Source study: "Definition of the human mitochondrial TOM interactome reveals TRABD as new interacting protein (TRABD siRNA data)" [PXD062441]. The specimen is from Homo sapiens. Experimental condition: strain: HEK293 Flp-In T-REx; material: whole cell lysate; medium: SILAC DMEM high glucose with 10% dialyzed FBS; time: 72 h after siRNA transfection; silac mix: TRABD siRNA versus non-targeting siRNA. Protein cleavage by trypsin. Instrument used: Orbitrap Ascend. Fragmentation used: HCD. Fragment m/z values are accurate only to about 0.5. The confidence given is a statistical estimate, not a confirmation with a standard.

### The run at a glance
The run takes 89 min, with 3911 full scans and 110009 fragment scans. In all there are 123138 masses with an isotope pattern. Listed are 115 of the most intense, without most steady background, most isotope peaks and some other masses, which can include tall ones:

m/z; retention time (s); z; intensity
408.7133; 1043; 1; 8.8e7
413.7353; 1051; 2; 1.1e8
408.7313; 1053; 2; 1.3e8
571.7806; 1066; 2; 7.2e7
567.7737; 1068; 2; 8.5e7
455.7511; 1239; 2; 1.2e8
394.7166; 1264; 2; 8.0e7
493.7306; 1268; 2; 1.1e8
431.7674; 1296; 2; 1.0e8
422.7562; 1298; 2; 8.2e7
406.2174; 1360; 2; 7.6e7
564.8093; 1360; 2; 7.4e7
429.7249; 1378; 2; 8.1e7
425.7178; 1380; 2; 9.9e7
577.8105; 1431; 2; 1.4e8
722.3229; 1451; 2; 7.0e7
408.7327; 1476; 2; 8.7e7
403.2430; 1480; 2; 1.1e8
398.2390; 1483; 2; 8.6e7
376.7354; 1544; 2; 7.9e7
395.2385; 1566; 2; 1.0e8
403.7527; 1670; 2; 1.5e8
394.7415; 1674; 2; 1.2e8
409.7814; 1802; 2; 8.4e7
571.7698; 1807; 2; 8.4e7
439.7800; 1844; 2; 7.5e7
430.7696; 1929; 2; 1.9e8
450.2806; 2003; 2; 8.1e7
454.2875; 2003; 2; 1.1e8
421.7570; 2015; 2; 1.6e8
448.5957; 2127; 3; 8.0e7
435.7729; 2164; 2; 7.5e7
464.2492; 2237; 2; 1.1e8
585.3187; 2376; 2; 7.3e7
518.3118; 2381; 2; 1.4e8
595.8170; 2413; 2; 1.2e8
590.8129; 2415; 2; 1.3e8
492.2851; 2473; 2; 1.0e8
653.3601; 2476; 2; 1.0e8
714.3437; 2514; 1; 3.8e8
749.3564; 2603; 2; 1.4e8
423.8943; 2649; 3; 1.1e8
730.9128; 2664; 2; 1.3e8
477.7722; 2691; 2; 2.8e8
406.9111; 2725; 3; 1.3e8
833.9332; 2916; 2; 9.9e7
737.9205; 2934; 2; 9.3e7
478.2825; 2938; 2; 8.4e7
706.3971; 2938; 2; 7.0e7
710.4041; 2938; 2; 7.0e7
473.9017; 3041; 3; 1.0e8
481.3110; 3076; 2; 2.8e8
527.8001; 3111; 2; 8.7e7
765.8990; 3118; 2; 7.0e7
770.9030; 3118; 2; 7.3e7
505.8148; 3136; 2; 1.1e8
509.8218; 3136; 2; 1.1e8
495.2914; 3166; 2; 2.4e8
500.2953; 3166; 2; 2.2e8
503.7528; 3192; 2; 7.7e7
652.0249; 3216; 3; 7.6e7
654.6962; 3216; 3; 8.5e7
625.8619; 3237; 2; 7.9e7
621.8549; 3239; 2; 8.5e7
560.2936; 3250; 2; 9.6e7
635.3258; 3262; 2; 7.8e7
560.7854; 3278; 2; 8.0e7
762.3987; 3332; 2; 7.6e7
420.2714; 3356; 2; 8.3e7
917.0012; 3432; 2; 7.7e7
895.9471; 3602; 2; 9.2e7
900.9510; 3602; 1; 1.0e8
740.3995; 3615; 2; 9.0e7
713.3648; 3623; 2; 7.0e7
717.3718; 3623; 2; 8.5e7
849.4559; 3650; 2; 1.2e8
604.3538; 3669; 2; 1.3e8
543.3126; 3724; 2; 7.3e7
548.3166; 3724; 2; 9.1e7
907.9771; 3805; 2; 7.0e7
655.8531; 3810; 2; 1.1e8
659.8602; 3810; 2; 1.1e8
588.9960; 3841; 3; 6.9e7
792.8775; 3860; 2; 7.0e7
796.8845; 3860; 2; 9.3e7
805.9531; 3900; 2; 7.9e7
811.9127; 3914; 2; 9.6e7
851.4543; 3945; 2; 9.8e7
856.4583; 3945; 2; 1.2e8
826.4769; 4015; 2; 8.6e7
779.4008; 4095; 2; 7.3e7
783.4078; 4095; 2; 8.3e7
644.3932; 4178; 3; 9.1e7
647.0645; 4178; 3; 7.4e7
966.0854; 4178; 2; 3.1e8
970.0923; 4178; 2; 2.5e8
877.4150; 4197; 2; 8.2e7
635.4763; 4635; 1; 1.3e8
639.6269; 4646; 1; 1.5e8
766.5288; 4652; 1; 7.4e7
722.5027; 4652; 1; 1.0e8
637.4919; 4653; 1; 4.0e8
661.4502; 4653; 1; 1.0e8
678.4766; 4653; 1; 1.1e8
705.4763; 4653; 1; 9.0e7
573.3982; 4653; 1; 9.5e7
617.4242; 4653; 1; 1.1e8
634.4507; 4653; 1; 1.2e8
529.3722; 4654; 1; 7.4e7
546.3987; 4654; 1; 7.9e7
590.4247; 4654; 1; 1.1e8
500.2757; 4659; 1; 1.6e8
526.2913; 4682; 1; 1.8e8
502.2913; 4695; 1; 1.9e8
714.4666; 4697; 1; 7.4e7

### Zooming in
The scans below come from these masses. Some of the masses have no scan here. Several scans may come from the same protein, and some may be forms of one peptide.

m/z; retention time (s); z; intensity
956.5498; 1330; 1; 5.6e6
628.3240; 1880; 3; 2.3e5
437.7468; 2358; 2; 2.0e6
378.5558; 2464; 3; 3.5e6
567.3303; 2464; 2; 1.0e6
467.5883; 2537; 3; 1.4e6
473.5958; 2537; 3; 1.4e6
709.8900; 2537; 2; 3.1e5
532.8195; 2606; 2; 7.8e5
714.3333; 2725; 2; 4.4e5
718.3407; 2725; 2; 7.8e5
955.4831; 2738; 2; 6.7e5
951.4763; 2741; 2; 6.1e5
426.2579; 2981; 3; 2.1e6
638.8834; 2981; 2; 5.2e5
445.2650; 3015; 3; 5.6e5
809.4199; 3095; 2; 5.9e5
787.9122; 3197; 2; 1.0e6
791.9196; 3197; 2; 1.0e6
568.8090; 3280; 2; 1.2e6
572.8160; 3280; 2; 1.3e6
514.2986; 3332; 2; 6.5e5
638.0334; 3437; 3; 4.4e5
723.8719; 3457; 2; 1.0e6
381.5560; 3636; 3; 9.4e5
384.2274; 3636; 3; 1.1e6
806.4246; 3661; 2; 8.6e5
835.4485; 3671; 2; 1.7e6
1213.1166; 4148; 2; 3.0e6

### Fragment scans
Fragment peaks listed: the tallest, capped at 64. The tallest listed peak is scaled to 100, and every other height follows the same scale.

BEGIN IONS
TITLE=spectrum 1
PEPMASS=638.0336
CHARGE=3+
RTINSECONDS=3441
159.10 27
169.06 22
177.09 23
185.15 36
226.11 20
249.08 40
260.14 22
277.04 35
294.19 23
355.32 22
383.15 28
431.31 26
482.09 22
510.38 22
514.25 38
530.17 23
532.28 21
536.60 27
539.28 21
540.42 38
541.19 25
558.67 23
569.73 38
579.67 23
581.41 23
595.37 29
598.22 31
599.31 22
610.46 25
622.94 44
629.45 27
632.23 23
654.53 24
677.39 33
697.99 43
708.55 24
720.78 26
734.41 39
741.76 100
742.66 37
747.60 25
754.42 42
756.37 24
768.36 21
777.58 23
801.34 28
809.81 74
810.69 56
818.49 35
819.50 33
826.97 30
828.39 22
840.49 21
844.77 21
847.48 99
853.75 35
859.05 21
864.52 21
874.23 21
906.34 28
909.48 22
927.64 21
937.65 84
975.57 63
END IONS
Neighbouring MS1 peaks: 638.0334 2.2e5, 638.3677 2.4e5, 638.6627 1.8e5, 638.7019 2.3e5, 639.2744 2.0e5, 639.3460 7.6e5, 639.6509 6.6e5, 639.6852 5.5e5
Labelled peaks: 260.14 is y(2), 514.25 is b(4), 632.23 is parent-H2O 3+, 654.53 is b(12)-H2O 2+, 677.39 is b(5), 720.78 is b(13) 2+, 734.41 is b(6), 777.58 is b(14) 2+, 826.97 is b(15) 2+, 840.49 is y(8), 847.48 is b(7), 937.65 is y(9), 975.57 is b(8)
Best hit: RIEDYGLKPVPGDLVLK (0.99)
From: Pseudouridylate synthase 7 homolog (PUS7, Q96PZ0)

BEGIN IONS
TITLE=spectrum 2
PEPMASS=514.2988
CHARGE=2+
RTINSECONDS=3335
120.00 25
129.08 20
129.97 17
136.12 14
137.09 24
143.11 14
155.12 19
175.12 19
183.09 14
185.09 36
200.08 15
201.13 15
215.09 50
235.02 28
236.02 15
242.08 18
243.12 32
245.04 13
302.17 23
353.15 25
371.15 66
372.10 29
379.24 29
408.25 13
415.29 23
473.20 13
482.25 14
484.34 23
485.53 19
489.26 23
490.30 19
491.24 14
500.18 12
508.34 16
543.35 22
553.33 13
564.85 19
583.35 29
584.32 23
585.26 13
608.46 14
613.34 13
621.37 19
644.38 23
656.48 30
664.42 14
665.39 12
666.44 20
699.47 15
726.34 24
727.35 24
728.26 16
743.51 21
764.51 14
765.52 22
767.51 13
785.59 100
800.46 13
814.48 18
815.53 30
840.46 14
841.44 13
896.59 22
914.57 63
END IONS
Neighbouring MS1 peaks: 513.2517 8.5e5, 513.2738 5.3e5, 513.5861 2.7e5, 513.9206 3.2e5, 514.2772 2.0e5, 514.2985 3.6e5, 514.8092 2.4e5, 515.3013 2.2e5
Labelled peaks: 120.00 is Imm-F, 137.09 is y(1)-H2O, 155.12 is y(1), 215.09 is a(2), 243.12 is b(2), 302.17 is y(2), 415.29 is y(3), 543.35 is y(4), 613.34 is b(5), 656.48 is y(5), 726.34 is b(6), 767.51 is y(6)-H2O, 785.59 is y(6), 914.57 is y(7)
Best hit: LEELQLFK[Label:13C(6)15N(2)] (0.95); LEELQIFK[Label:13C(6)15N(2)] (0.05)
The sequence fits with Ile and with Leu.
From: Pseudouridylate synthase 7 homolog (PUS7, Q96PZ0) (or a close relative)

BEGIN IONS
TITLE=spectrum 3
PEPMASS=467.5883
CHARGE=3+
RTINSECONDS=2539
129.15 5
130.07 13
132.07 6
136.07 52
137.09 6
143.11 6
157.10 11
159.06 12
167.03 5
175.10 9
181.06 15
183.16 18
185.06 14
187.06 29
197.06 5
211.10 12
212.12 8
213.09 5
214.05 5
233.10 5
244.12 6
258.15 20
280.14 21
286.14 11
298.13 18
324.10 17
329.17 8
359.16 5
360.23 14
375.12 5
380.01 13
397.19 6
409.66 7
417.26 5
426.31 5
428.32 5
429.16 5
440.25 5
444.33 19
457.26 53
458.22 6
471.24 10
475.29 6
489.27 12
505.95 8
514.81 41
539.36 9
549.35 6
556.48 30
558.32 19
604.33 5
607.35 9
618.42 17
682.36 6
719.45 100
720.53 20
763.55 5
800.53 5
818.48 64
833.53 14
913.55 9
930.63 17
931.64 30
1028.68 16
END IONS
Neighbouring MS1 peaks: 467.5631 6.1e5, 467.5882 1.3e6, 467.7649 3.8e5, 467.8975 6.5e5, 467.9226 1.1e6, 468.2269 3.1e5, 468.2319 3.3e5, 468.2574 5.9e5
Labelled peaks: 157.10 is y(1)-H2O, 159.06 is Imm-W, 175.10 is y(1), 258.15 is a(2), 286.14 is b(2), 360.23 is y(3) or y(6) 2+, 489.27 is y(4), 505.95 is y(9)-H2O 2+, 514.81 is y(9) 2+, 558.32 is y(10) 2+, 618.42 is y(5), 682.36 is b(6), 719.45 is y(6), 720.53 is y(6) isotope, 800.53 is y(7)-H2O, 818.48 is y(7), 913.55 is y(8)-H2O, 931.64 is y(8), 1028.68 is y(9)
Best hit: VWSPLVTEEGKR (0.99)
From: PDZ and LIM domain protein 1 (PDLIM1, O00151)

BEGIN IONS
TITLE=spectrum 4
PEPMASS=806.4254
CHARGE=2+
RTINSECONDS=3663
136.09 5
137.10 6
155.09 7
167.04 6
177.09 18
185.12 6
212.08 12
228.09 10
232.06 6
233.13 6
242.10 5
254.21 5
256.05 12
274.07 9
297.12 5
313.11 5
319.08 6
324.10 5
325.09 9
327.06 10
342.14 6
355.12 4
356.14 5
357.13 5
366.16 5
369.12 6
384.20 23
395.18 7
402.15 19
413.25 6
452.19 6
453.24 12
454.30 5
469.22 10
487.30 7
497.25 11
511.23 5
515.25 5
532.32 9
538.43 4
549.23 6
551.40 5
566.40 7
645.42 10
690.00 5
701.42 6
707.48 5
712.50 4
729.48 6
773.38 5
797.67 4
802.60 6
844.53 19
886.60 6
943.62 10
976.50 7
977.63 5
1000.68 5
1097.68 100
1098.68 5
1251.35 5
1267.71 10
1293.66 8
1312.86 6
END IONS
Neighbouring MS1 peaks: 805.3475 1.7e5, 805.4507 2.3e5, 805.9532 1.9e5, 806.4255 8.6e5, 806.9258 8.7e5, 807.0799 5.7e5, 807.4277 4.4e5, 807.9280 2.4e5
Labelled peaks: 136.09 is Imm-Y, 137.10 is y(1)-H2O, 254.21 is y(2), 256.05 is b(3)-H2O, 274.07 is b(3), 327.06 is b(4)-H2O, 369.12 is y(3), 384.20 is b(5)-H2O, 402.15 is b(5), 487.30 is a(6), 497.25 is b(6)-H2O, 532.32 is y(4), 645.42 is y(5), 773.38 is y(6), 886.60 is y(7), 1000.68 is y(8), 1097.68 is y(9), 1098.68 is y(9) isotope, 1267.71 is y(11)
Best hit: DGTAGIPNLQLYDVK[Label:13C(6)15N(2)] (0.99)
From: Eukaryotic translation initiation factor 2A (EIF2A, Q9BY44)

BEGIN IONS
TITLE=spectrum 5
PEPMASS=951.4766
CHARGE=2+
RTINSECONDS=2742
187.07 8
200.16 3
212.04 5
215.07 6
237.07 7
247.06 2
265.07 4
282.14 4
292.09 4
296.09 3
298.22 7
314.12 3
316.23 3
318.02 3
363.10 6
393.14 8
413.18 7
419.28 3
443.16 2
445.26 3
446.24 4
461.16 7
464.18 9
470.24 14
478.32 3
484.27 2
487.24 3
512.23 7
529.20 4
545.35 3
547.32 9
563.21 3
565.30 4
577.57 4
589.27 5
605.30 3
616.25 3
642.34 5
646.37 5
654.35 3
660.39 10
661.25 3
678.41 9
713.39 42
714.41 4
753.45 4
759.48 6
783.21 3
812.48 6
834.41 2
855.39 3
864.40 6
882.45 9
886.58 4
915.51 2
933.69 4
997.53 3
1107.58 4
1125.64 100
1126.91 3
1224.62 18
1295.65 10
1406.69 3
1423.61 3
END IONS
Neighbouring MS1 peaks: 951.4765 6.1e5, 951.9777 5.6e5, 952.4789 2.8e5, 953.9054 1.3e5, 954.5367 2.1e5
Labelled peaks: 215.07 is b(2), 298.22 is b(3)-H2O, 316.23 is b(3), 484.27 is y(4)-H2O, 589.27 is b(5)-H2O, 616.25 is y(5), 660.39 is b(6)-H2O, 661.25 is b(6)-H2O isotope, 678.41 is b(6), 713.39 is y(6), 714.41 is y(6) isotope, 759.48 is b(7)-H2O, 812.48 is y(7), 1107.58 is y(10)-H2O, 1125.64 is y(10), 1224.62 is y(11), 1295.65 is y(12), 1406.69 is y(13)-NH3
Best hit: TITYQAVPSEVPNEEPK (0.99)
From: Eukaryotic translation initiation factor 2A (EIF2A, Q9BY44)

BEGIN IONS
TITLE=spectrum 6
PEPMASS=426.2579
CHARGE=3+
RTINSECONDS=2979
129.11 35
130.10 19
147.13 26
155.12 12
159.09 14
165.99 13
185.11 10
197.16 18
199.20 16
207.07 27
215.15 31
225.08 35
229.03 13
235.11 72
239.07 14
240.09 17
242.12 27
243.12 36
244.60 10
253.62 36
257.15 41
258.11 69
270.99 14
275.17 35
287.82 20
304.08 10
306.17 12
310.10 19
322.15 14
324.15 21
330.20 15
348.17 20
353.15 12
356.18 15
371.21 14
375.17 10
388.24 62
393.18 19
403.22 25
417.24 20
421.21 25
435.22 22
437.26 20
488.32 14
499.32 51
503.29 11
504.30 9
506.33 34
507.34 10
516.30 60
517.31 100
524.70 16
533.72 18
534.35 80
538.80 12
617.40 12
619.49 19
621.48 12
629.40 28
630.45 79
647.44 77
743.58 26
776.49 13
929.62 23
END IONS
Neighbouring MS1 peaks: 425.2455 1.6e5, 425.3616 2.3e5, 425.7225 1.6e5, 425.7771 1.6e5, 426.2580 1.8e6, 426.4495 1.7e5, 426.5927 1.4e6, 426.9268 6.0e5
Labelled peaks: 129.11 is y(1)-H2O, 147.13 is y(1), 257.15 is y(2)-H2O, 275.17 is y(2), 324.15 is b(6) 2+, 330.20 is b(3)-H2O, 348.17 is b(3), 388.24 is y(3), 417.24 is b(4)-H2O, 435.22 is b(4), 517.31 is y(4), 534.35 is b(5), 629.40 is b(6)-H2O, 630.45 is y(5), 647.44 is b(6), 743.58 is y(6), 929.62 is y(8)
Best hit: LPHSVLLEIQK (0.99)
From: Phosphoserine aminotransferase (PSAT1, Q9Y617)

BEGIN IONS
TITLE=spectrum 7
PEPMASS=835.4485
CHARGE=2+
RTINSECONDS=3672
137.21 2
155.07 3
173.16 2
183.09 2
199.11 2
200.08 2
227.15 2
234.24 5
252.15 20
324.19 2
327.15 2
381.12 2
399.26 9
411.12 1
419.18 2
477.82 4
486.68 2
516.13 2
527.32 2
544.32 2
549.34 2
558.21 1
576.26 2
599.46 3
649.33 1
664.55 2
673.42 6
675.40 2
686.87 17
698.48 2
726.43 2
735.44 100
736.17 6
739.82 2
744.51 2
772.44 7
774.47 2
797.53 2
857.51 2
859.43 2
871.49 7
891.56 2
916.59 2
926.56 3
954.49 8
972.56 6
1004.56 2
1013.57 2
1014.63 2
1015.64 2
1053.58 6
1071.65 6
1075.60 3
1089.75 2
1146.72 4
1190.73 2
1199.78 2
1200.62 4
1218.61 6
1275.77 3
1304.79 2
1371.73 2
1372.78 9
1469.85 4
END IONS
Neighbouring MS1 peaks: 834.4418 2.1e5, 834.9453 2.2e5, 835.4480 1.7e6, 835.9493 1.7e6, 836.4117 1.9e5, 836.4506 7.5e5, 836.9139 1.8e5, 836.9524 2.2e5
Labelled peaks: 137.21 is y(1)-H2O, 155.07 is y(1), 173.16 is a(2), 234.24 is y(2)-H2O, 252.15 is y(2), 399.26 is y(3), 599.46 is y(5), 686.87 is y(12) 2+, 698.48 is y(6), 726.43 is b(7)-H2O, 735.44 is y(13) 2+, 744.51 is b(7), 926.56 is y(8), 954.49 is b(9)-H2O, 972.56 is b(9), 1053.58 is b(10)-H2O, 1146.72 is y(10), 1275.77 is y(11), 1372.78 is y(12), 1469.85 is y(13)
Best hit: VTPPEGYEVVTVFPK[Label:13C(6)15N(2)] (0.99)
From: PDZ and LIM domain protein 1 (PDLIM1, O00151)

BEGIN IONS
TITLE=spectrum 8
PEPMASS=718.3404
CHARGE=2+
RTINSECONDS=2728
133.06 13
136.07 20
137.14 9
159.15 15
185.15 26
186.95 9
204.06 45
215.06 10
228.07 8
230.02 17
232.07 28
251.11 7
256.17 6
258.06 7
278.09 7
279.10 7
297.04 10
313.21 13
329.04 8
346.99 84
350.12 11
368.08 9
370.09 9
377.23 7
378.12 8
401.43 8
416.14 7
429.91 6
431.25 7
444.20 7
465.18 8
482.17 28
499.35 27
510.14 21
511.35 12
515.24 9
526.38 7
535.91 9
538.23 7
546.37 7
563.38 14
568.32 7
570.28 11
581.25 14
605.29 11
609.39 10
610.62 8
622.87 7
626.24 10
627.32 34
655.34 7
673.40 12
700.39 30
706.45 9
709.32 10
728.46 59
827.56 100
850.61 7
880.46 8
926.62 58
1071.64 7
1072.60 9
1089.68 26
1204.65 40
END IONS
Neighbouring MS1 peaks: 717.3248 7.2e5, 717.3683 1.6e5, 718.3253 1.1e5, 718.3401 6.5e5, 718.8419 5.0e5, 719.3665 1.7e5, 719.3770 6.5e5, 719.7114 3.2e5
Labelled peaks: 133.06 is a(1), 136.07 is Imm-Y, 159.15 is Imm-W, 204.06 is a(2), 215.06 is b(2)-NH3, 232.07 is b(2), 313.21 is y(3), 329.04 is b(3)-H2O, 346.99 is b(3), 482.17 is a(4), 499.35 is y(4), 510.14 is b(4), 570.28 is y(5), 581.25 is a(5), 609.39 is y(6)-H2O or b(5), 627.32 is y(6), 709.32 is parent-H2O 2+, 728.46 is y(7), 827.56 is y(8), 926.62 is y(9), 1071.64 is y(10)-H2O, 1072.60 is y(10)-NH3, 1089.68 is y(10), 1204.65 is y(11)
Best hit: C[Carbamidomethyl]ADYVVTGAWSAK[Label:13C(6)15N(2)] (0.99)
From: Phosphoserine aminotransferase (PSAT1, Q9Y617)

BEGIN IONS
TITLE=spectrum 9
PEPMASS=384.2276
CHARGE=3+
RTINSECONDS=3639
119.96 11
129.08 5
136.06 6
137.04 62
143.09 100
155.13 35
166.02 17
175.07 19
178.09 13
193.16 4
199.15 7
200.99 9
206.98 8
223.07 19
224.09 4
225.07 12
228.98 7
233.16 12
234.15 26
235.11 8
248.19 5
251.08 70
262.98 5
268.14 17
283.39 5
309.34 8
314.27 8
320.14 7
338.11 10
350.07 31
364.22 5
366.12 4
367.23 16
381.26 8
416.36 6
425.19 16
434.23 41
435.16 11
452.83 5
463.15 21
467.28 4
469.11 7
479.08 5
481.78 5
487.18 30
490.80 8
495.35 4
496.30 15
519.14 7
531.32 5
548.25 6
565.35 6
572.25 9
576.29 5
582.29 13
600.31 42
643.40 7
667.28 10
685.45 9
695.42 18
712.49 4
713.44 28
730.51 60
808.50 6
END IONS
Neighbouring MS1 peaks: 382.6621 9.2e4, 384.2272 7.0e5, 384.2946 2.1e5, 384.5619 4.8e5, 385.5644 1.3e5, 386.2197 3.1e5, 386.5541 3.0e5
Labelled peaks: 119.96 is Imm-F, 137.04 is y(1)-H2O, 143.09 is a(2), 155.13 is y(1), 268.14 is y(2), 364.22 is y(3)-NH3, 381.26 is y(3), 434.23 is y(7) 2+, 490.80 is y(8) 2+, 496.30 is y(4), 643.40 is y(5), 713.44 is y(6)-NH3, 730.51 is y(6)
Best hit: GLLHSFDLLK[Label:13C(6)15N(2)] (0.99)
From: Eukaryotic translation initiation factor 2A (EIF2A, Q9BY44)

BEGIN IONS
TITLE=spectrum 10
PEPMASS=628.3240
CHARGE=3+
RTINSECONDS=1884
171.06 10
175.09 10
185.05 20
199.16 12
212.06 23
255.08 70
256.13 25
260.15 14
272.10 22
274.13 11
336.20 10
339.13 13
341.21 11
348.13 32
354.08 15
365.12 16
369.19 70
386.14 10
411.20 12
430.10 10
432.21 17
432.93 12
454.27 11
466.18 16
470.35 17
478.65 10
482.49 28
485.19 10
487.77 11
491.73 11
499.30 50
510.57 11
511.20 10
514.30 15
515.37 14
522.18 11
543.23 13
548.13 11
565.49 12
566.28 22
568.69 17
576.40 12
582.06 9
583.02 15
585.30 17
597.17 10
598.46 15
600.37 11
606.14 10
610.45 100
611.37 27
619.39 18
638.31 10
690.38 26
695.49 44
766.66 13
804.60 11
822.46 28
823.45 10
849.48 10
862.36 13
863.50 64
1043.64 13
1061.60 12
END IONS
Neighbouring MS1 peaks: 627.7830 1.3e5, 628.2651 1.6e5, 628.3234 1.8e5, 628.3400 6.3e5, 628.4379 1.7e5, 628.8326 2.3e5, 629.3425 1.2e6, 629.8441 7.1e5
Labelled peaks: 175.09 is a(2), 185.05 is y(1) or b(2)-H2O, 348.13 is y(6) 2+, 470.35 is y(4), 598.46 is y(5), 638.31 is b(6), 695.49 is y(6), 822.46 is b(8), 823.45 is b(8) isotope, 863.50 is y(8), 1061.60 is y(10)
Best hit: SDK[Label:13C(6)15N(2)]SPDLAPTPAPQSTPR[Label:13C(6)15N(4)] (0.99)
From: Eukaryotic translation initiation factor 2A (EIF2A, Q9BY44)

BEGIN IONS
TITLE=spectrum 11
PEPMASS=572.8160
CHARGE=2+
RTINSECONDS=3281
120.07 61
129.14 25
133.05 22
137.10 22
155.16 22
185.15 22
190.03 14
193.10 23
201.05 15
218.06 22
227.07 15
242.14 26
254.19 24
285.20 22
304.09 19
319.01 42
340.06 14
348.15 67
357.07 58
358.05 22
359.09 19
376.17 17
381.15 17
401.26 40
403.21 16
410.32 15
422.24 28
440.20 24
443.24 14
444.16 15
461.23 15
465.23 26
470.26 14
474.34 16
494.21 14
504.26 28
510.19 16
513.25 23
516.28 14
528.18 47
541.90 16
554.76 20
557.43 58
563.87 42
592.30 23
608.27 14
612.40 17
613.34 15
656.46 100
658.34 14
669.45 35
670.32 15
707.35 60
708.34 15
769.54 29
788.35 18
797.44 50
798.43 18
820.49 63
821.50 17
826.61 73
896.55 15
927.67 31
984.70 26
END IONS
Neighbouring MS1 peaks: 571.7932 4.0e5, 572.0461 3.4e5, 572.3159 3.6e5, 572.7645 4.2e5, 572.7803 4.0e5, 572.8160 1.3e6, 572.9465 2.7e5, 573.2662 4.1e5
Labelled peaks: 120.07 is Imm-F, 133.05 is a(1), 137.10 is y(1)-H2O, 155.16 is y(1), 190.03 is a(2), 218.06 is b(2), 254.19 is y(2), 319.01 is b(3), 348.15 is a(4), 376.17 is b(4), 401.26 is y(3), 461.23 is a(5), 557.43 is y(5), 563.87 is parent-H2O 2+, 656.46 is y(6), 769.54 is y(7), 826.61 is y(8), 927.67 is y(9), 984.70 is y(10)
Best hit: C[Carbamidomethyl]GTGIVGVFVK[Label:13C(6)15N(2)] (0.99)
From: PDZ and LIM domain protein 1 (PDLIM1, O00151)

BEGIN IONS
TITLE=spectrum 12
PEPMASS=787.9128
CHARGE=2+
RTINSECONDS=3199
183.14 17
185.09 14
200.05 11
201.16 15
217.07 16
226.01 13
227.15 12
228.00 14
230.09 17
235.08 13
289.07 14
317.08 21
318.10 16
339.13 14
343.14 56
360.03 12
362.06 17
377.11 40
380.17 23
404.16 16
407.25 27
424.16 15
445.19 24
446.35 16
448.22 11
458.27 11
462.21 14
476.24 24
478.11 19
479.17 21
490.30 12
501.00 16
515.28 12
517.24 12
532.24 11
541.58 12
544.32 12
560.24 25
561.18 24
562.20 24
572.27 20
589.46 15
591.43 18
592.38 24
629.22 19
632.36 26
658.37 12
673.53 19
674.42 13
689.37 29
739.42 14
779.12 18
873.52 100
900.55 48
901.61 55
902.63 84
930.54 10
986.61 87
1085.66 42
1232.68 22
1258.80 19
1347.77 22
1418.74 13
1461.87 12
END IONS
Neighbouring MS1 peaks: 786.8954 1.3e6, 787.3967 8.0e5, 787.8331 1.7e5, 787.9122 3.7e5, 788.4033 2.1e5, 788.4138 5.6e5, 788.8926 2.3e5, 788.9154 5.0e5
Labelled peaks: 228.00 is b(2), 343.14 is b(3), 407.25 is y(3), 462.21 is a(4), 490.30 is b(4), 517.24 is y(4)-H2O, 572.27 is b(5)-NH3, 589.46 is b(5), 632.36 is y(5), 689.37 is y(6), 779.12 is parent-H2O 2+, 873.52 is y(8), 986.61 is y(9), 1085.66 is y(10), 1232.68 is y(11), 1347.77 is y(12), 1461.87 is y(13)
Best hit: INDFVLSPGPQPYK (0.99)
From: Eukaryotic translation initiation factor 2A (EIF2A, Q9BY44)

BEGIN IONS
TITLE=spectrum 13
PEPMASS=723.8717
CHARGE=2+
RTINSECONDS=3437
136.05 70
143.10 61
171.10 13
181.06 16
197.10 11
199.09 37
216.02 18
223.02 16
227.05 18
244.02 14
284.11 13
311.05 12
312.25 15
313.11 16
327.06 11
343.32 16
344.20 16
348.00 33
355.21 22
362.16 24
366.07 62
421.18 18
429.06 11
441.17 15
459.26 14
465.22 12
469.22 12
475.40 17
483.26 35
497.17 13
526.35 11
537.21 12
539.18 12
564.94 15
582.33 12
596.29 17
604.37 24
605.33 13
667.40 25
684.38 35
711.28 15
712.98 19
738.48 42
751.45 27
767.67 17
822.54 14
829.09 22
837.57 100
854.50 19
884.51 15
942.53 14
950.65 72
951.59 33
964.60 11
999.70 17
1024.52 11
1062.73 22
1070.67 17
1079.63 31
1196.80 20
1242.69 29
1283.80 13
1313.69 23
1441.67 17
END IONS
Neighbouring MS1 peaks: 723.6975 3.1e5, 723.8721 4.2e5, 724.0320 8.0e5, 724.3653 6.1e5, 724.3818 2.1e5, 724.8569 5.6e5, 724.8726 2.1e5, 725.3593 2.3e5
Labelled peaks: 284.11 is y(2), 355.21 is y(3), 366.07 is b(3), 465.22 is y(4)-H2O, 469.22 is a(4), 483.26 is y(4), 497.17 is b(4), 582.33 is a(5), 596.29 is y(5), 667.40 is y(6), 738.48 is y(7), 837.57 is y(8), 950.65 is y(9), 951.59 is y(9) isotope, 964.60 is b(9), 1196.80 is y(11), 1283.80 is y(12)
Best hit: YSDMIVAAIQAEK[Label:13C(6)15N(2)] (0.99)
From: Histone H1.0 (H1-0, P07305)

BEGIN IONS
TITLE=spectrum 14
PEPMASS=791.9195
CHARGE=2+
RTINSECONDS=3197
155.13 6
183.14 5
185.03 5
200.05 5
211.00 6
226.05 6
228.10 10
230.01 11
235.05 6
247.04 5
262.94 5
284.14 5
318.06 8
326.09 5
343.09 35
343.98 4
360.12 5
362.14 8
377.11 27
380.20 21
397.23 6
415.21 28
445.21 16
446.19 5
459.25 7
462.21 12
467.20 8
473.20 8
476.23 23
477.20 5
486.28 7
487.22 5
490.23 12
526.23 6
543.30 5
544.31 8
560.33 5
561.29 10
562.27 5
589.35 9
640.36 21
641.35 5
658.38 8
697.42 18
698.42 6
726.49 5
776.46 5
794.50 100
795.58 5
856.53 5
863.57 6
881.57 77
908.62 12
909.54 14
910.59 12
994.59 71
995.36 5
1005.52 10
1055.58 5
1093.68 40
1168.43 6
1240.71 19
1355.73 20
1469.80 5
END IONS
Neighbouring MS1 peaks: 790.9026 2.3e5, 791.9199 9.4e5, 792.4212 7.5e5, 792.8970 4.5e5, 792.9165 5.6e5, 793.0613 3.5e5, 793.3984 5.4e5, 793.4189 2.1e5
Compared with scan 12, this peptide measures about 8.01 Da heavier. The peaks in common include scan 12's b(2), b(3), b(4) and b(5). Shifted by that mass: that scan's y(3) to 415.21, y(5) to 640.36, y(6) to 697.42, y(8) to 881.57, y(9) to 994.59.
Labelled peaks: 155.13 is y(1), 200.05 is a(2), 211.00 is b(2)-NH3, 228.10 is b(2), 326.09 is b(3)-NH3, 343.09 is b(3), 397.23 is y(3)-H2O, 415.21 is y(3), 462.21 is a(4), 473.20 is b(4)-NH3, 490.23 is b(4), 526.23 is y(4)-NH3, 543.30 is y(4), 561.29 is a(5), 589.35 is b(5), 640.36 is y(5), 641.35 is y(5) isotope, 697.42 is y(6), 698.42 is y(6) isotope, 776.46 is y(7)-H2O, 794.50 is y(7), 795.58 is y(7) isotope, 863.57 is y(8)-H2O, 881.57 is y(8), 994.59 is y(9), 1093.68 is y(10), 1240.71 is y(11), 1355.73 is y(12), 1469.80 is y(13)
Best hit: INDFVLSPGPQPYK[Label:13C(6)15N(2)] (0.99)
From: Eukaryotic translation initiation factor 2A (EIF2A, Q9BY44)

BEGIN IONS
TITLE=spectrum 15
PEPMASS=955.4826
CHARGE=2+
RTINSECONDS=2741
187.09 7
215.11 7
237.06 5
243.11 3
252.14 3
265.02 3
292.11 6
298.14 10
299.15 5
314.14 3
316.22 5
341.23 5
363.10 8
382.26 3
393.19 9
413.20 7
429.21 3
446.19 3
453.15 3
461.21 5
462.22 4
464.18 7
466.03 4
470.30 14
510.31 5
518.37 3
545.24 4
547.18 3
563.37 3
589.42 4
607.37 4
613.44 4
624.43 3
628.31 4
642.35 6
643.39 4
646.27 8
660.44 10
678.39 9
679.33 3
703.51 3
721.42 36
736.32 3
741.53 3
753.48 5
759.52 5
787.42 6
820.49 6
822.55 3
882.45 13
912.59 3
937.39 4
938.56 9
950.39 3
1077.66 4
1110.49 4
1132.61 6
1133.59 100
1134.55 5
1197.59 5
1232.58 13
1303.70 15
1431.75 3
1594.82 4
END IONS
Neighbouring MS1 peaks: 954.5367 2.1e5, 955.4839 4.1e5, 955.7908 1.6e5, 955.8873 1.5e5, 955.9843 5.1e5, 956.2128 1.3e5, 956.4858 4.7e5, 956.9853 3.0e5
Relative to scan 5, the neutral mass is about 8.01 Da heavier. The peaks in common include scan 5's b(2), b(3) and b(6). Moved by the same mass: scan 5's y(5) to 624.43, y(6) to 721.42, y(7) to 820.49, y(10) to 1133.59, y(11) to 1232.58.
Labelled peaks: 187.09 is a(2), 215.11 is b(2), 252.14 is y(2), 298.14 is b(3)-H2O, 316.22 is b(3), 461.21 is b(4)-H2O, 510.31 is y(4), 589.42 is b(5)-H2O, 607.37 is b(5), 624.43 is y(5), 660.44 is b(6)-H2O, 678.39 is b(6), 679.33 is b(6) isotope, 721.42 is y(6), 759.52 is b(7)-H2O, 820.49 is y(7), 1133.59 is y(10), 1134.55 is y(10) isotope, 1232.58 is y(11), 1303.70 is y(12), 1431.75 is y(13), 1594.82 is y(14)
Best hit: TITYQAVPSEVPNEEPK[Label:13C(6)15N(2)] (0.99)
From: Eukaryotic translation initiation factor 2A (EIF2A, Q9BY44)

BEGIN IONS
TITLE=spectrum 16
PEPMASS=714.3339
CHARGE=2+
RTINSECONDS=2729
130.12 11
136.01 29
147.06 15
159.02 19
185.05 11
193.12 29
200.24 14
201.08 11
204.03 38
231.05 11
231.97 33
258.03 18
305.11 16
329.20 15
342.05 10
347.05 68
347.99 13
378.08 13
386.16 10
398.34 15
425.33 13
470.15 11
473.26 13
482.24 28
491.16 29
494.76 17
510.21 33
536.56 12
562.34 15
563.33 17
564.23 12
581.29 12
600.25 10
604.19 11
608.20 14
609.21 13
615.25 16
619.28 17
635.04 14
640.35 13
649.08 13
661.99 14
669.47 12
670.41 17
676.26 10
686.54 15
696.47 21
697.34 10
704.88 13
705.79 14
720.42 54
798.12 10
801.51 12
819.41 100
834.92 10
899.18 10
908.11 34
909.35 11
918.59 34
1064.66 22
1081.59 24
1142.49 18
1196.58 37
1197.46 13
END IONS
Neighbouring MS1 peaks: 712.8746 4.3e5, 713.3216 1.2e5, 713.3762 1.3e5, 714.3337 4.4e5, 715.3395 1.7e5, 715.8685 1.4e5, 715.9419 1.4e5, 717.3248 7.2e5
Compared with scan 8, the neutral mass is about 8.01 Da lighter. Shared peaks include that scan's b(2), b(3) and b(4). Shifted by that mass: scan 8's y(3) to 305.11, y(4) to 491.16, y(5) to 562.34, y(6) to 619.28, y(7) to 720.42.
Labelled peaks: 136.01 is Imm-Y, 147.06 is y(1), 159.02 is Imm-W, 204.03 is a(2), 231.97 is b(2), 305.11 is y(3), 347.05 is b(3), 473.26 is y(4)-H2O, 482.24 is a(4), 491.16 is y(4), 510.21 is b(4), 562.34 is y(5), 581.29 is a(5), 609.21 is b(5), 619.28 is y(6), 720.42 is y(7), 819.41 is y(8), 918.59 is y(9), 1081.59 is y(10), 1196.58 is y(11), 1197.46 is y(11) isotope
Best hit: C[Carbamidomethyl]ADYVVTGAWSAK (0.99)
From: Phosphoserine aminotransferase (PSAT1, Q9Y617)

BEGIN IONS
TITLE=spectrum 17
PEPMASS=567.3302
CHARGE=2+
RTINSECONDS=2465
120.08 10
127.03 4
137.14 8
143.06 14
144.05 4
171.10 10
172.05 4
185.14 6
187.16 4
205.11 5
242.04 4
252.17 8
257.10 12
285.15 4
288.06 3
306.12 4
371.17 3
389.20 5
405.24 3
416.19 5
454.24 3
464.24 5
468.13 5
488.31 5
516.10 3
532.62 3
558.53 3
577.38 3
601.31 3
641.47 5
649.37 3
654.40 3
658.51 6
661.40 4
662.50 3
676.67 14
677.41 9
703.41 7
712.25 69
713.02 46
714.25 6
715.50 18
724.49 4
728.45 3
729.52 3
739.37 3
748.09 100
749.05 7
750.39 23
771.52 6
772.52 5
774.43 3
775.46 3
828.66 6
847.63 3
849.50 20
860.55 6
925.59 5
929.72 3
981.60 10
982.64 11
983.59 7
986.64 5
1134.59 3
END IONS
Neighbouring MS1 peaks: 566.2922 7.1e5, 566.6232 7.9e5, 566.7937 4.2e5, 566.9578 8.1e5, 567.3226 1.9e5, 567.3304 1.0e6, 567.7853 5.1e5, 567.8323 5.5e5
Labelled peaks: 137.14 is y(1)-H2O, 187.16 is b(2)-H2O, 205.11 is b(2), 252.17 is y(2), 288.06 is b(3)-H2O, 306.12 is b(3), 389.20 is y(3), 488.31 is y(4), 601.31 is y(5), 715.50 is y(6), 728.45 is b(7)-NH3, 828.66 is y(7), 929.72 is y(8), 986.64 is y(9)
Best hit: FGTINIVHPK[Label:13C(6)15N(2)] (0.90)
From: Phosphoserine aminotransferase (PSAT1, Q9Y617)

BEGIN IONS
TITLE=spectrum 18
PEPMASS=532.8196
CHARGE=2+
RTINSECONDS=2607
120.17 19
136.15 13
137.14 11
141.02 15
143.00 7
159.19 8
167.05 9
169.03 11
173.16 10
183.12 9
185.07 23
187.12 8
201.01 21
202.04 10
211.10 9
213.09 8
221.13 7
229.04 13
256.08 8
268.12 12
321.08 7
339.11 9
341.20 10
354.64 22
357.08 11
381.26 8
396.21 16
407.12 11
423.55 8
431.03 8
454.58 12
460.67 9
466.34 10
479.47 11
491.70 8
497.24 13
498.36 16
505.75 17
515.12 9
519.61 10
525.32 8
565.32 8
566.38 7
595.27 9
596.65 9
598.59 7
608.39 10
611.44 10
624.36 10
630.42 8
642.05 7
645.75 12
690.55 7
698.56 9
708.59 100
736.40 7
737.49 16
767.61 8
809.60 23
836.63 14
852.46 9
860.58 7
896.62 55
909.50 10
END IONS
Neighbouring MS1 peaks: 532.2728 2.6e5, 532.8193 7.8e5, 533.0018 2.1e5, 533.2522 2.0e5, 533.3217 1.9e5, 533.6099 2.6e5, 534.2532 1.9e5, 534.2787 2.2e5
Labelled peaks: 141.02 is a(2), 167.05 is y(1)-H2O, 169.03 is b(2), 185.07 is y(1), 256.08 is b(3), 339.11 is b(4)-H2O, 357.08 is b(4), 498.36 is y(4), 611.44 is y(5), 690.55 is y(6)-H2O, 708.59 is y(6), 809.60 is y(7), 896.62 is y(8)
Best hit: APSTPLLTVR[Label:13C(6)15N(4)] (0.99)
From: Eukaryotic translation initiation factor 2A (EIF2A, Q9BY44)

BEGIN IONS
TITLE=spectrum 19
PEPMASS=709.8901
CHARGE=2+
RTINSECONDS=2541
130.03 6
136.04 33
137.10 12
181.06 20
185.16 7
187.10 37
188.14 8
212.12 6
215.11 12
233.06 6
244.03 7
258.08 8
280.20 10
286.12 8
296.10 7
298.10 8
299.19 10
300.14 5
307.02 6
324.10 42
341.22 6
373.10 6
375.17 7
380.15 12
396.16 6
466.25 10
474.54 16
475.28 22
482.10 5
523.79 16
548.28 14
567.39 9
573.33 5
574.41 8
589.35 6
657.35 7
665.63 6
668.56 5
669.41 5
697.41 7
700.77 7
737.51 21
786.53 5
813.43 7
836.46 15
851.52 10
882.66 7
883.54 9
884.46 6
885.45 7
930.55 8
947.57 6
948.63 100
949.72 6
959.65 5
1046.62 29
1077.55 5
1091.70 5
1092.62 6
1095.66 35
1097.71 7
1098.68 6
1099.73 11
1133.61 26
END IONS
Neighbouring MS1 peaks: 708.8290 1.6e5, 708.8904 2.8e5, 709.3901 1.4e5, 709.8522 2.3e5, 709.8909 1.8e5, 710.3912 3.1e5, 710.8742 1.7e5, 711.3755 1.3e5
Against scan 3, this peptide measures about 18.02 Da heavier. Recurring here: scan 3's b(2). Shifted by that mass, divided by the ion's charge: scan 3's y(6) to 737.51, y(7) to 836.46, y(9) to 1046.62, y(9) 2+ to 523.79, y(10) 2+ to 567.39.
Labelled peaks: 185.16 is y(1), 258.08 is a(2), 286.12 is b(2), 373.10 is b(3), 466.25 is y(8)-H2O 2+, 475.28 is y(8) 2+, 523.79 is y(9) 2+, 567.39 is y(10) 2+, 737.51 is y(6), 836.46 is y(7), 1046.62 is y(9), 1133.61 is y(10)
Best hit: VWSPLVTEEGK[Label:13C(6)15N(2)]R[Label:13C(6)15N(4)] (0.99)
From: PDZ and LIM domain protein 1 (PDLIM1, O00151)

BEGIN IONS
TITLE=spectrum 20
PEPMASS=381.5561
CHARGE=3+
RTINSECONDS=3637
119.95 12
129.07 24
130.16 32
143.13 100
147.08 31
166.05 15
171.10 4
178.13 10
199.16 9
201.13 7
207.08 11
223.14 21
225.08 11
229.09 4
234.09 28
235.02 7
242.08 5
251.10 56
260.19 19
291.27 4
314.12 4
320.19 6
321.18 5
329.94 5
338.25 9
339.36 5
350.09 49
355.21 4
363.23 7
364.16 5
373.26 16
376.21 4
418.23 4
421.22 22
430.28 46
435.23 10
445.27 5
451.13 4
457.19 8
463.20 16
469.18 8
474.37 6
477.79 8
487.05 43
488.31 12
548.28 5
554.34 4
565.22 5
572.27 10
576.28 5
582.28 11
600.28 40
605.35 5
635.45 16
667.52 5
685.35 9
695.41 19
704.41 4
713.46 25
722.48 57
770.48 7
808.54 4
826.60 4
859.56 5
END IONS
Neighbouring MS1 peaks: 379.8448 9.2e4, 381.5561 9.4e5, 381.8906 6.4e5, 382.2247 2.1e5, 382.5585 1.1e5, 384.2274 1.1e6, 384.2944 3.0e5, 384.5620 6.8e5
Against scan 9, this peptide measures about 8.01 Da lighter. Shifted by that mass: that scan's y(1) to 147.08, y(2) to 260.19, y(3) to 373.26, y(4) to 488.31, y(5) to 635.45.
Labelled peaks: 119.95 is Imm-F, 129.07 is y(1)-H2O, 143.13 is a(2), 147.08 is y(1), 171.10 is b(2), 260.19 is y(2), 373.26 is y(3), 421.22 is b(4), 430.28 is y(7) 2+, 487.05 is y(8) 2+, 488.31 is y(4), 635.45 is y(5), 704.41 is y(6)-H2O, 722.48 is y(6), 770.48 is b(7), 859.56 is y(7)
Best hit: GLLHSFDLLK (0.99)
From: Eukaryotic translation initiation factor 2A (EIF2A, Q9BY44)

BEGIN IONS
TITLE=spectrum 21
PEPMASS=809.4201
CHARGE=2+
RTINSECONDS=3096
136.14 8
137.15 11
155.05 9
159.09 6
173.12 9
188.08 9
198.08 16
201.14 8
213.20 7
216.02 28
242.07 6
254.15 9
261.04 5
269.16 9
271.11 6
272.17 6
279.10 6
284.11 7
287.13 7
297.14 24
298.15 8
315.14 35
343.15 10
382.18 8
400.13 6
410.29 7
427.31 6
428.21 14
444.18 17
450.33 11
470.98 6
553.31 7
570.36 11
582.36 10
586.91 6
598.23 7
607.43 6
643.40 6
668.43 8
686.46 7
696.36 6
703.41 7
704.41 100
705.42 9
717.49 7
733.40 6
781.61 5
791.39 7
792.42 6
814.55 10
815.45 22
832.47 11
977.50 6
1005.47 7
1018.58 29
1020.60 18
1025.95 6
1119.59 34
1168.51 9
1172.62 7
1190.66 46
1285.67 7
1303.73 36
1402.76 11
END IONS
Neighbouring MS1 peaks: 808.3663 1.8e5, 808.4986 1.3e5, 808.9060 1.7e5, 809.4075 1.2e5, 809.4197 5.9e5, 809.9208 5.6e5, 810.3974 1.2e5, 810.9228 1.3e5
Labelled peaks: 136.14 is Imm-Y, 137.15 is y(1)-H2O, 155.05 is y(1), 159.09 is Imm-W, 188.08 is a(2), 198.08 is b(2)-H2O, 216.02 is b(2), 242.07 is y(2), 287.13 is a(3), 297.14 is b(3)-H2O, 315.14 is b(3), 343.15 is y(3), 400.13 is a(4), 410.29 is b(4)-H2O, 427.31 is y(4)-NH3, 428.21 is b(4), 444.18 is y(4), 582.36 is b(6)-H2O, 607.43 is y(5), 686.46 is y(6)-H2O, 704.41 is y(6), 705.42 is y(6) isotope, 814.55 is y(7)-H2O, 815.45 is y(7)-NH3, 832.47 is y(7), 1018.58 is y(8), 1119.59 is y(9), 1172.62 is y(10)-H2O, 1190.66 is y(10), 1285.67 is y(11)-H2O, 1303.73 is y(11), 1402.76 is y(12)
Best hit: NTVLATWQPYTTSK[Label:13C(6)15N(2)] (0.99)
From: Eukaryotic translation initiation factor 2A (EIF2A, Q9BY44)

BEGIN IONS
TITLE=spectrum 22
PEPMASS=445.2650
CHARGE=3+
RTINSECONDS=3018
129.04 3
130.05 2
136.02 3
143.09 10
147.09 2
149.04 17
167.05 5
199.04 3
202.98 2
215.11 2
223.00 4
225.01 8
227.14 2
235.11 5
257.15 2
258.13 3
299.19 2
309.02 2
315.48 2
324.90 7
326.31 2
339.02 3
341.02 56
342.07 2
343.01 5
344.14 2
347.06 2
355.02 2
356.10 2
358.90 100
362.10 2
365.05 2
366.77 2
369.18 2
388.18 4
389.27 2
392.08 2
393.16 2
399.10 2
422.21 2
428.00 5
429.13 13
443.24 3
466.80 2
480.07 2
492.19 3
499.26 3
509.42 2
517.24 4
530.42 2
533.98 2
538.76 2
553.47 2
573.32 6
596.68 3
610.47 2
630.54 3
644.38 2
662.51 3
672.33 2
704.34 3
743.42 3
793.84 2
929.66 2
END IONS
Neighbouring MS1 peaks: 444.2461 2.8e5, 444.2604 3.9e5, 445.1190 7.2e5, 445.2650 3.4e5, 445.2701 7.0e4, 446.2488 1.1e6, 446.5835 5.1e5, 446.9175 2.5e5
Labelled peaks: 129.04 is y(1)-H2O, 143.09 is a(1), 147.09 is y(1), 258.13 is y(2)-NH3, 388.18 is y(3), 492.19 is b(4), 499.26 is y(4)-H2O, 517.24 is y(4), 533.98 is y(9) 2+, 704.34 is b(6), 743.42 is y(6), 929.66 is y(8)
Best hit: [Carbamidomethyl]-LPHSVLLEIQK (0.35)
From: Phosphoserine aminotransferase (PSAT1, Q9Y617), if the peptide is right

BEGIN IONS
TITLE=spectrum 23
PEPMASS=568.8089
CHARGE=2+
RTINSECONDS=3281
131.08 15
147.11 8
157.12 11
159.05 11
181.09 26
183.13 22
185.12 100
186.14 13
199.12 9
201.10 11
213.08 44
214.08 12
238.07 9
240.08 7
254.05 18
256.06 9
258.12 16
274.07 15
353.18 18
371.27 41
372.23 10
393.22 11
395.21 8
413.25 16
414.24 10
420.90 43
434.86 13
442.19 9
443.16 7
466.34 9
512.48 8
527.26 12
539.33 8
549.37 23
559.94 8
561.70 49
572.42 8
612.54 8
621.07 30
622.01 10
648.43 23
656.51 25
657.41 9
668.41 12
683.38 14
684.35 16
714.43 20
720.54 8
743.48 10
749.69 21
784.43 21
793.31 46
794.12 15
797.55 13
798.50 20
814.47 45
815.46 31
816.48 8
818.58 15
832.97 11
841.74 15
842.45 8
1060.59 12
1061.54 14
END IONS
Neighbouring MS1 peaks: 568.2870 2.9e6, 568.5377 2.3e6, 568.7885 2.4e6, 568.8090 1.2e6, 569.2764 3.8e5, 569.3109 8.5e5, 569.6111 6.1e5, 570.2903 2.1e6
Relative to scan 11, this peptide measures about 8.01 Da lighter. Shifted by that mass: scan 11's y(1) to 147.11, y(3) to 393.22, y(5) to 549.37, y(6) to 648.43, y(8) to 818.58.
Labelled peaks: 147.11 is y(1), 393.22 is y(3), 549.37 is y(5), 559.94 is parent-H2O 2+, 648.43 is y(6), 818.58 is y(8)
Best hit: C[Carbamidomethyl]GTGIVGVFVK (0.90)
From: PDZ and LIM domain protein 1 (PDLIM1, O00151)

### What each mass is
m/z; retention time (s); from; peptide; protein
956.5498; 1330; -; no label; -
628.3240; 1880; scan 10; SDK[Label:13C(6)15N(2)]SPDLAPTPAPQSTPR[Label:13C(6)15N(4)]; EIF2A
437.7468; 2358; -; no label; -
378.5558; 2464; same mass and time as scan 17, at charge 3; FGTINIVHPK[Label:13C(6)15N(2)]; PSAT1
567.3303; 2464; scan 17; FGTINIVHPK[Label:13C(6)15N(2)]; PSAT1
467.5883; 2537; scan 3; VWSPLVTEEGKR; PDLIM1
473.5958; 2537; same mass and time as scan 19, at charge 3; VWSPLVTEEGK[Label:13C(6)15N(2)]R[Label:13C(6)15N(4)]; PDLIM1
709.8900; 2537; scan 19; VWSPLVTEEGK[Label:13C(6)15N(2)]R[Label:13C(6)15N(4)]; PDLIM1
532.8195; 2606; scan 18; APSTPLLTVR[Label:13C(6)15N(4)]; EIF2A
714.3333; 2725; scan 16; C[Carbamidomethyl]ADYVVTGAWSAK; PSAT1
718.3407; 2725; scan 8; C[Carbamidomethyl]ADYVVTGAWSAK[Label:13C(6)15N(2)]; PSAT1
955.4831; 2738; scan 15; TITYQAVPSEVPNEEPK[Label:13C(6)15N(2)]; EIF2A
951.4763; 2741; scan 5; TITYQAVPSEVPNEEPK; EIF2A
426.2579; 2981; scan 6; LPHSVLLEIQK; PSAT1
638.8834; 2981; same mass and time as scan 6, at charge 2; LPHSVLLEIQK; PSAT1
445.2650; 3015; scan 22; [Carbamidomethyl]-LPHSVLLEIQK (only a guess); PSAT1, if the peptide is right
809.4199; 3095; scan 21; NTVLATWQPYTTSK[Label:13C(6)15N(2)]; EIF2A
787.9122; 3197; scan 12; INDFVLSPGPQPYK; EIF2A
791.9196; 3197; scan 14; INDFVLSPGPQPYK[Label:13C(6)15N(2)]; EIF2A
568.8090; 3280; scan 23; C[Carbamidomethyl]GTGIVGVFVK; PDLIM1
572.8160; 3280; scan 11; C[Carbamidomethyl]GTGIVGVFVK[Label:13C(6)15N(2)]; PDLIM1
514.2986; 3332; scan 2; LEELQLFK[Label:13C(6)15N(2)]; PUS7 (or a close relative)
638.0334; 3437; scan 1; RIEDYGLKPVPGDLVLK; PUS7
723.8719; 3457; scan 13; YSDMIVAAIQAEK[Label:13C(6)15N(2)]; H1-0
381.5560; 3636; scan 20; GLLHSFDLLK; EIF2A
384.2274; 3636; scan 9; GLLHSFDLLK[Label:13C(6)15N(2)]; EIF2A
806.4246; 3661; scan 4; DGTAGIPNLQLYDVK[Label:13C(6)15N(2)]; EIF2A
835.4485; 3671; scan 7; VTPPEGYEVVTVFPK[Label:13C(6)15N(2)]; PDLIM1
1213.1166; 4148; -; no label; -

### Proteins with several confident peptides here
- Scans 1 and 2: 2 peptides of Pseudouridylate synthase 7 homolog (PUS7, Q96PZ0). These scans cover residues 179-186 and 491-507 of its 661 residues. 1 of the peptides could also come from a close relative.
- Scans 3, 7, 11, 19 and 23: 3 peptides of PDZ and LIM domain protein 1 (PDLIM1, O00151). These scans cover residues 88-99, 263-273 and 315-329 of its 329 residues.
- Scans 4, 5, 9, 10, 12, 14, 15, 18, 20 and 21: 7 peptides of Eukaryotic translation initiation factor 2A (EIF2A, Q9BY44). These scans cover residues 2-11, 68-77, 87-115, 170-183, 425-441 and 503-520 of its 585 residues.
- Scans 6, 8, 16 and 17: 3 peptides of Phosphoserine aminotransferase (PSAT1, Q9Y617). These scans cover residues 17-27, 98-110 and 118-127 of its 370 residues. Scan 22 may belong here too.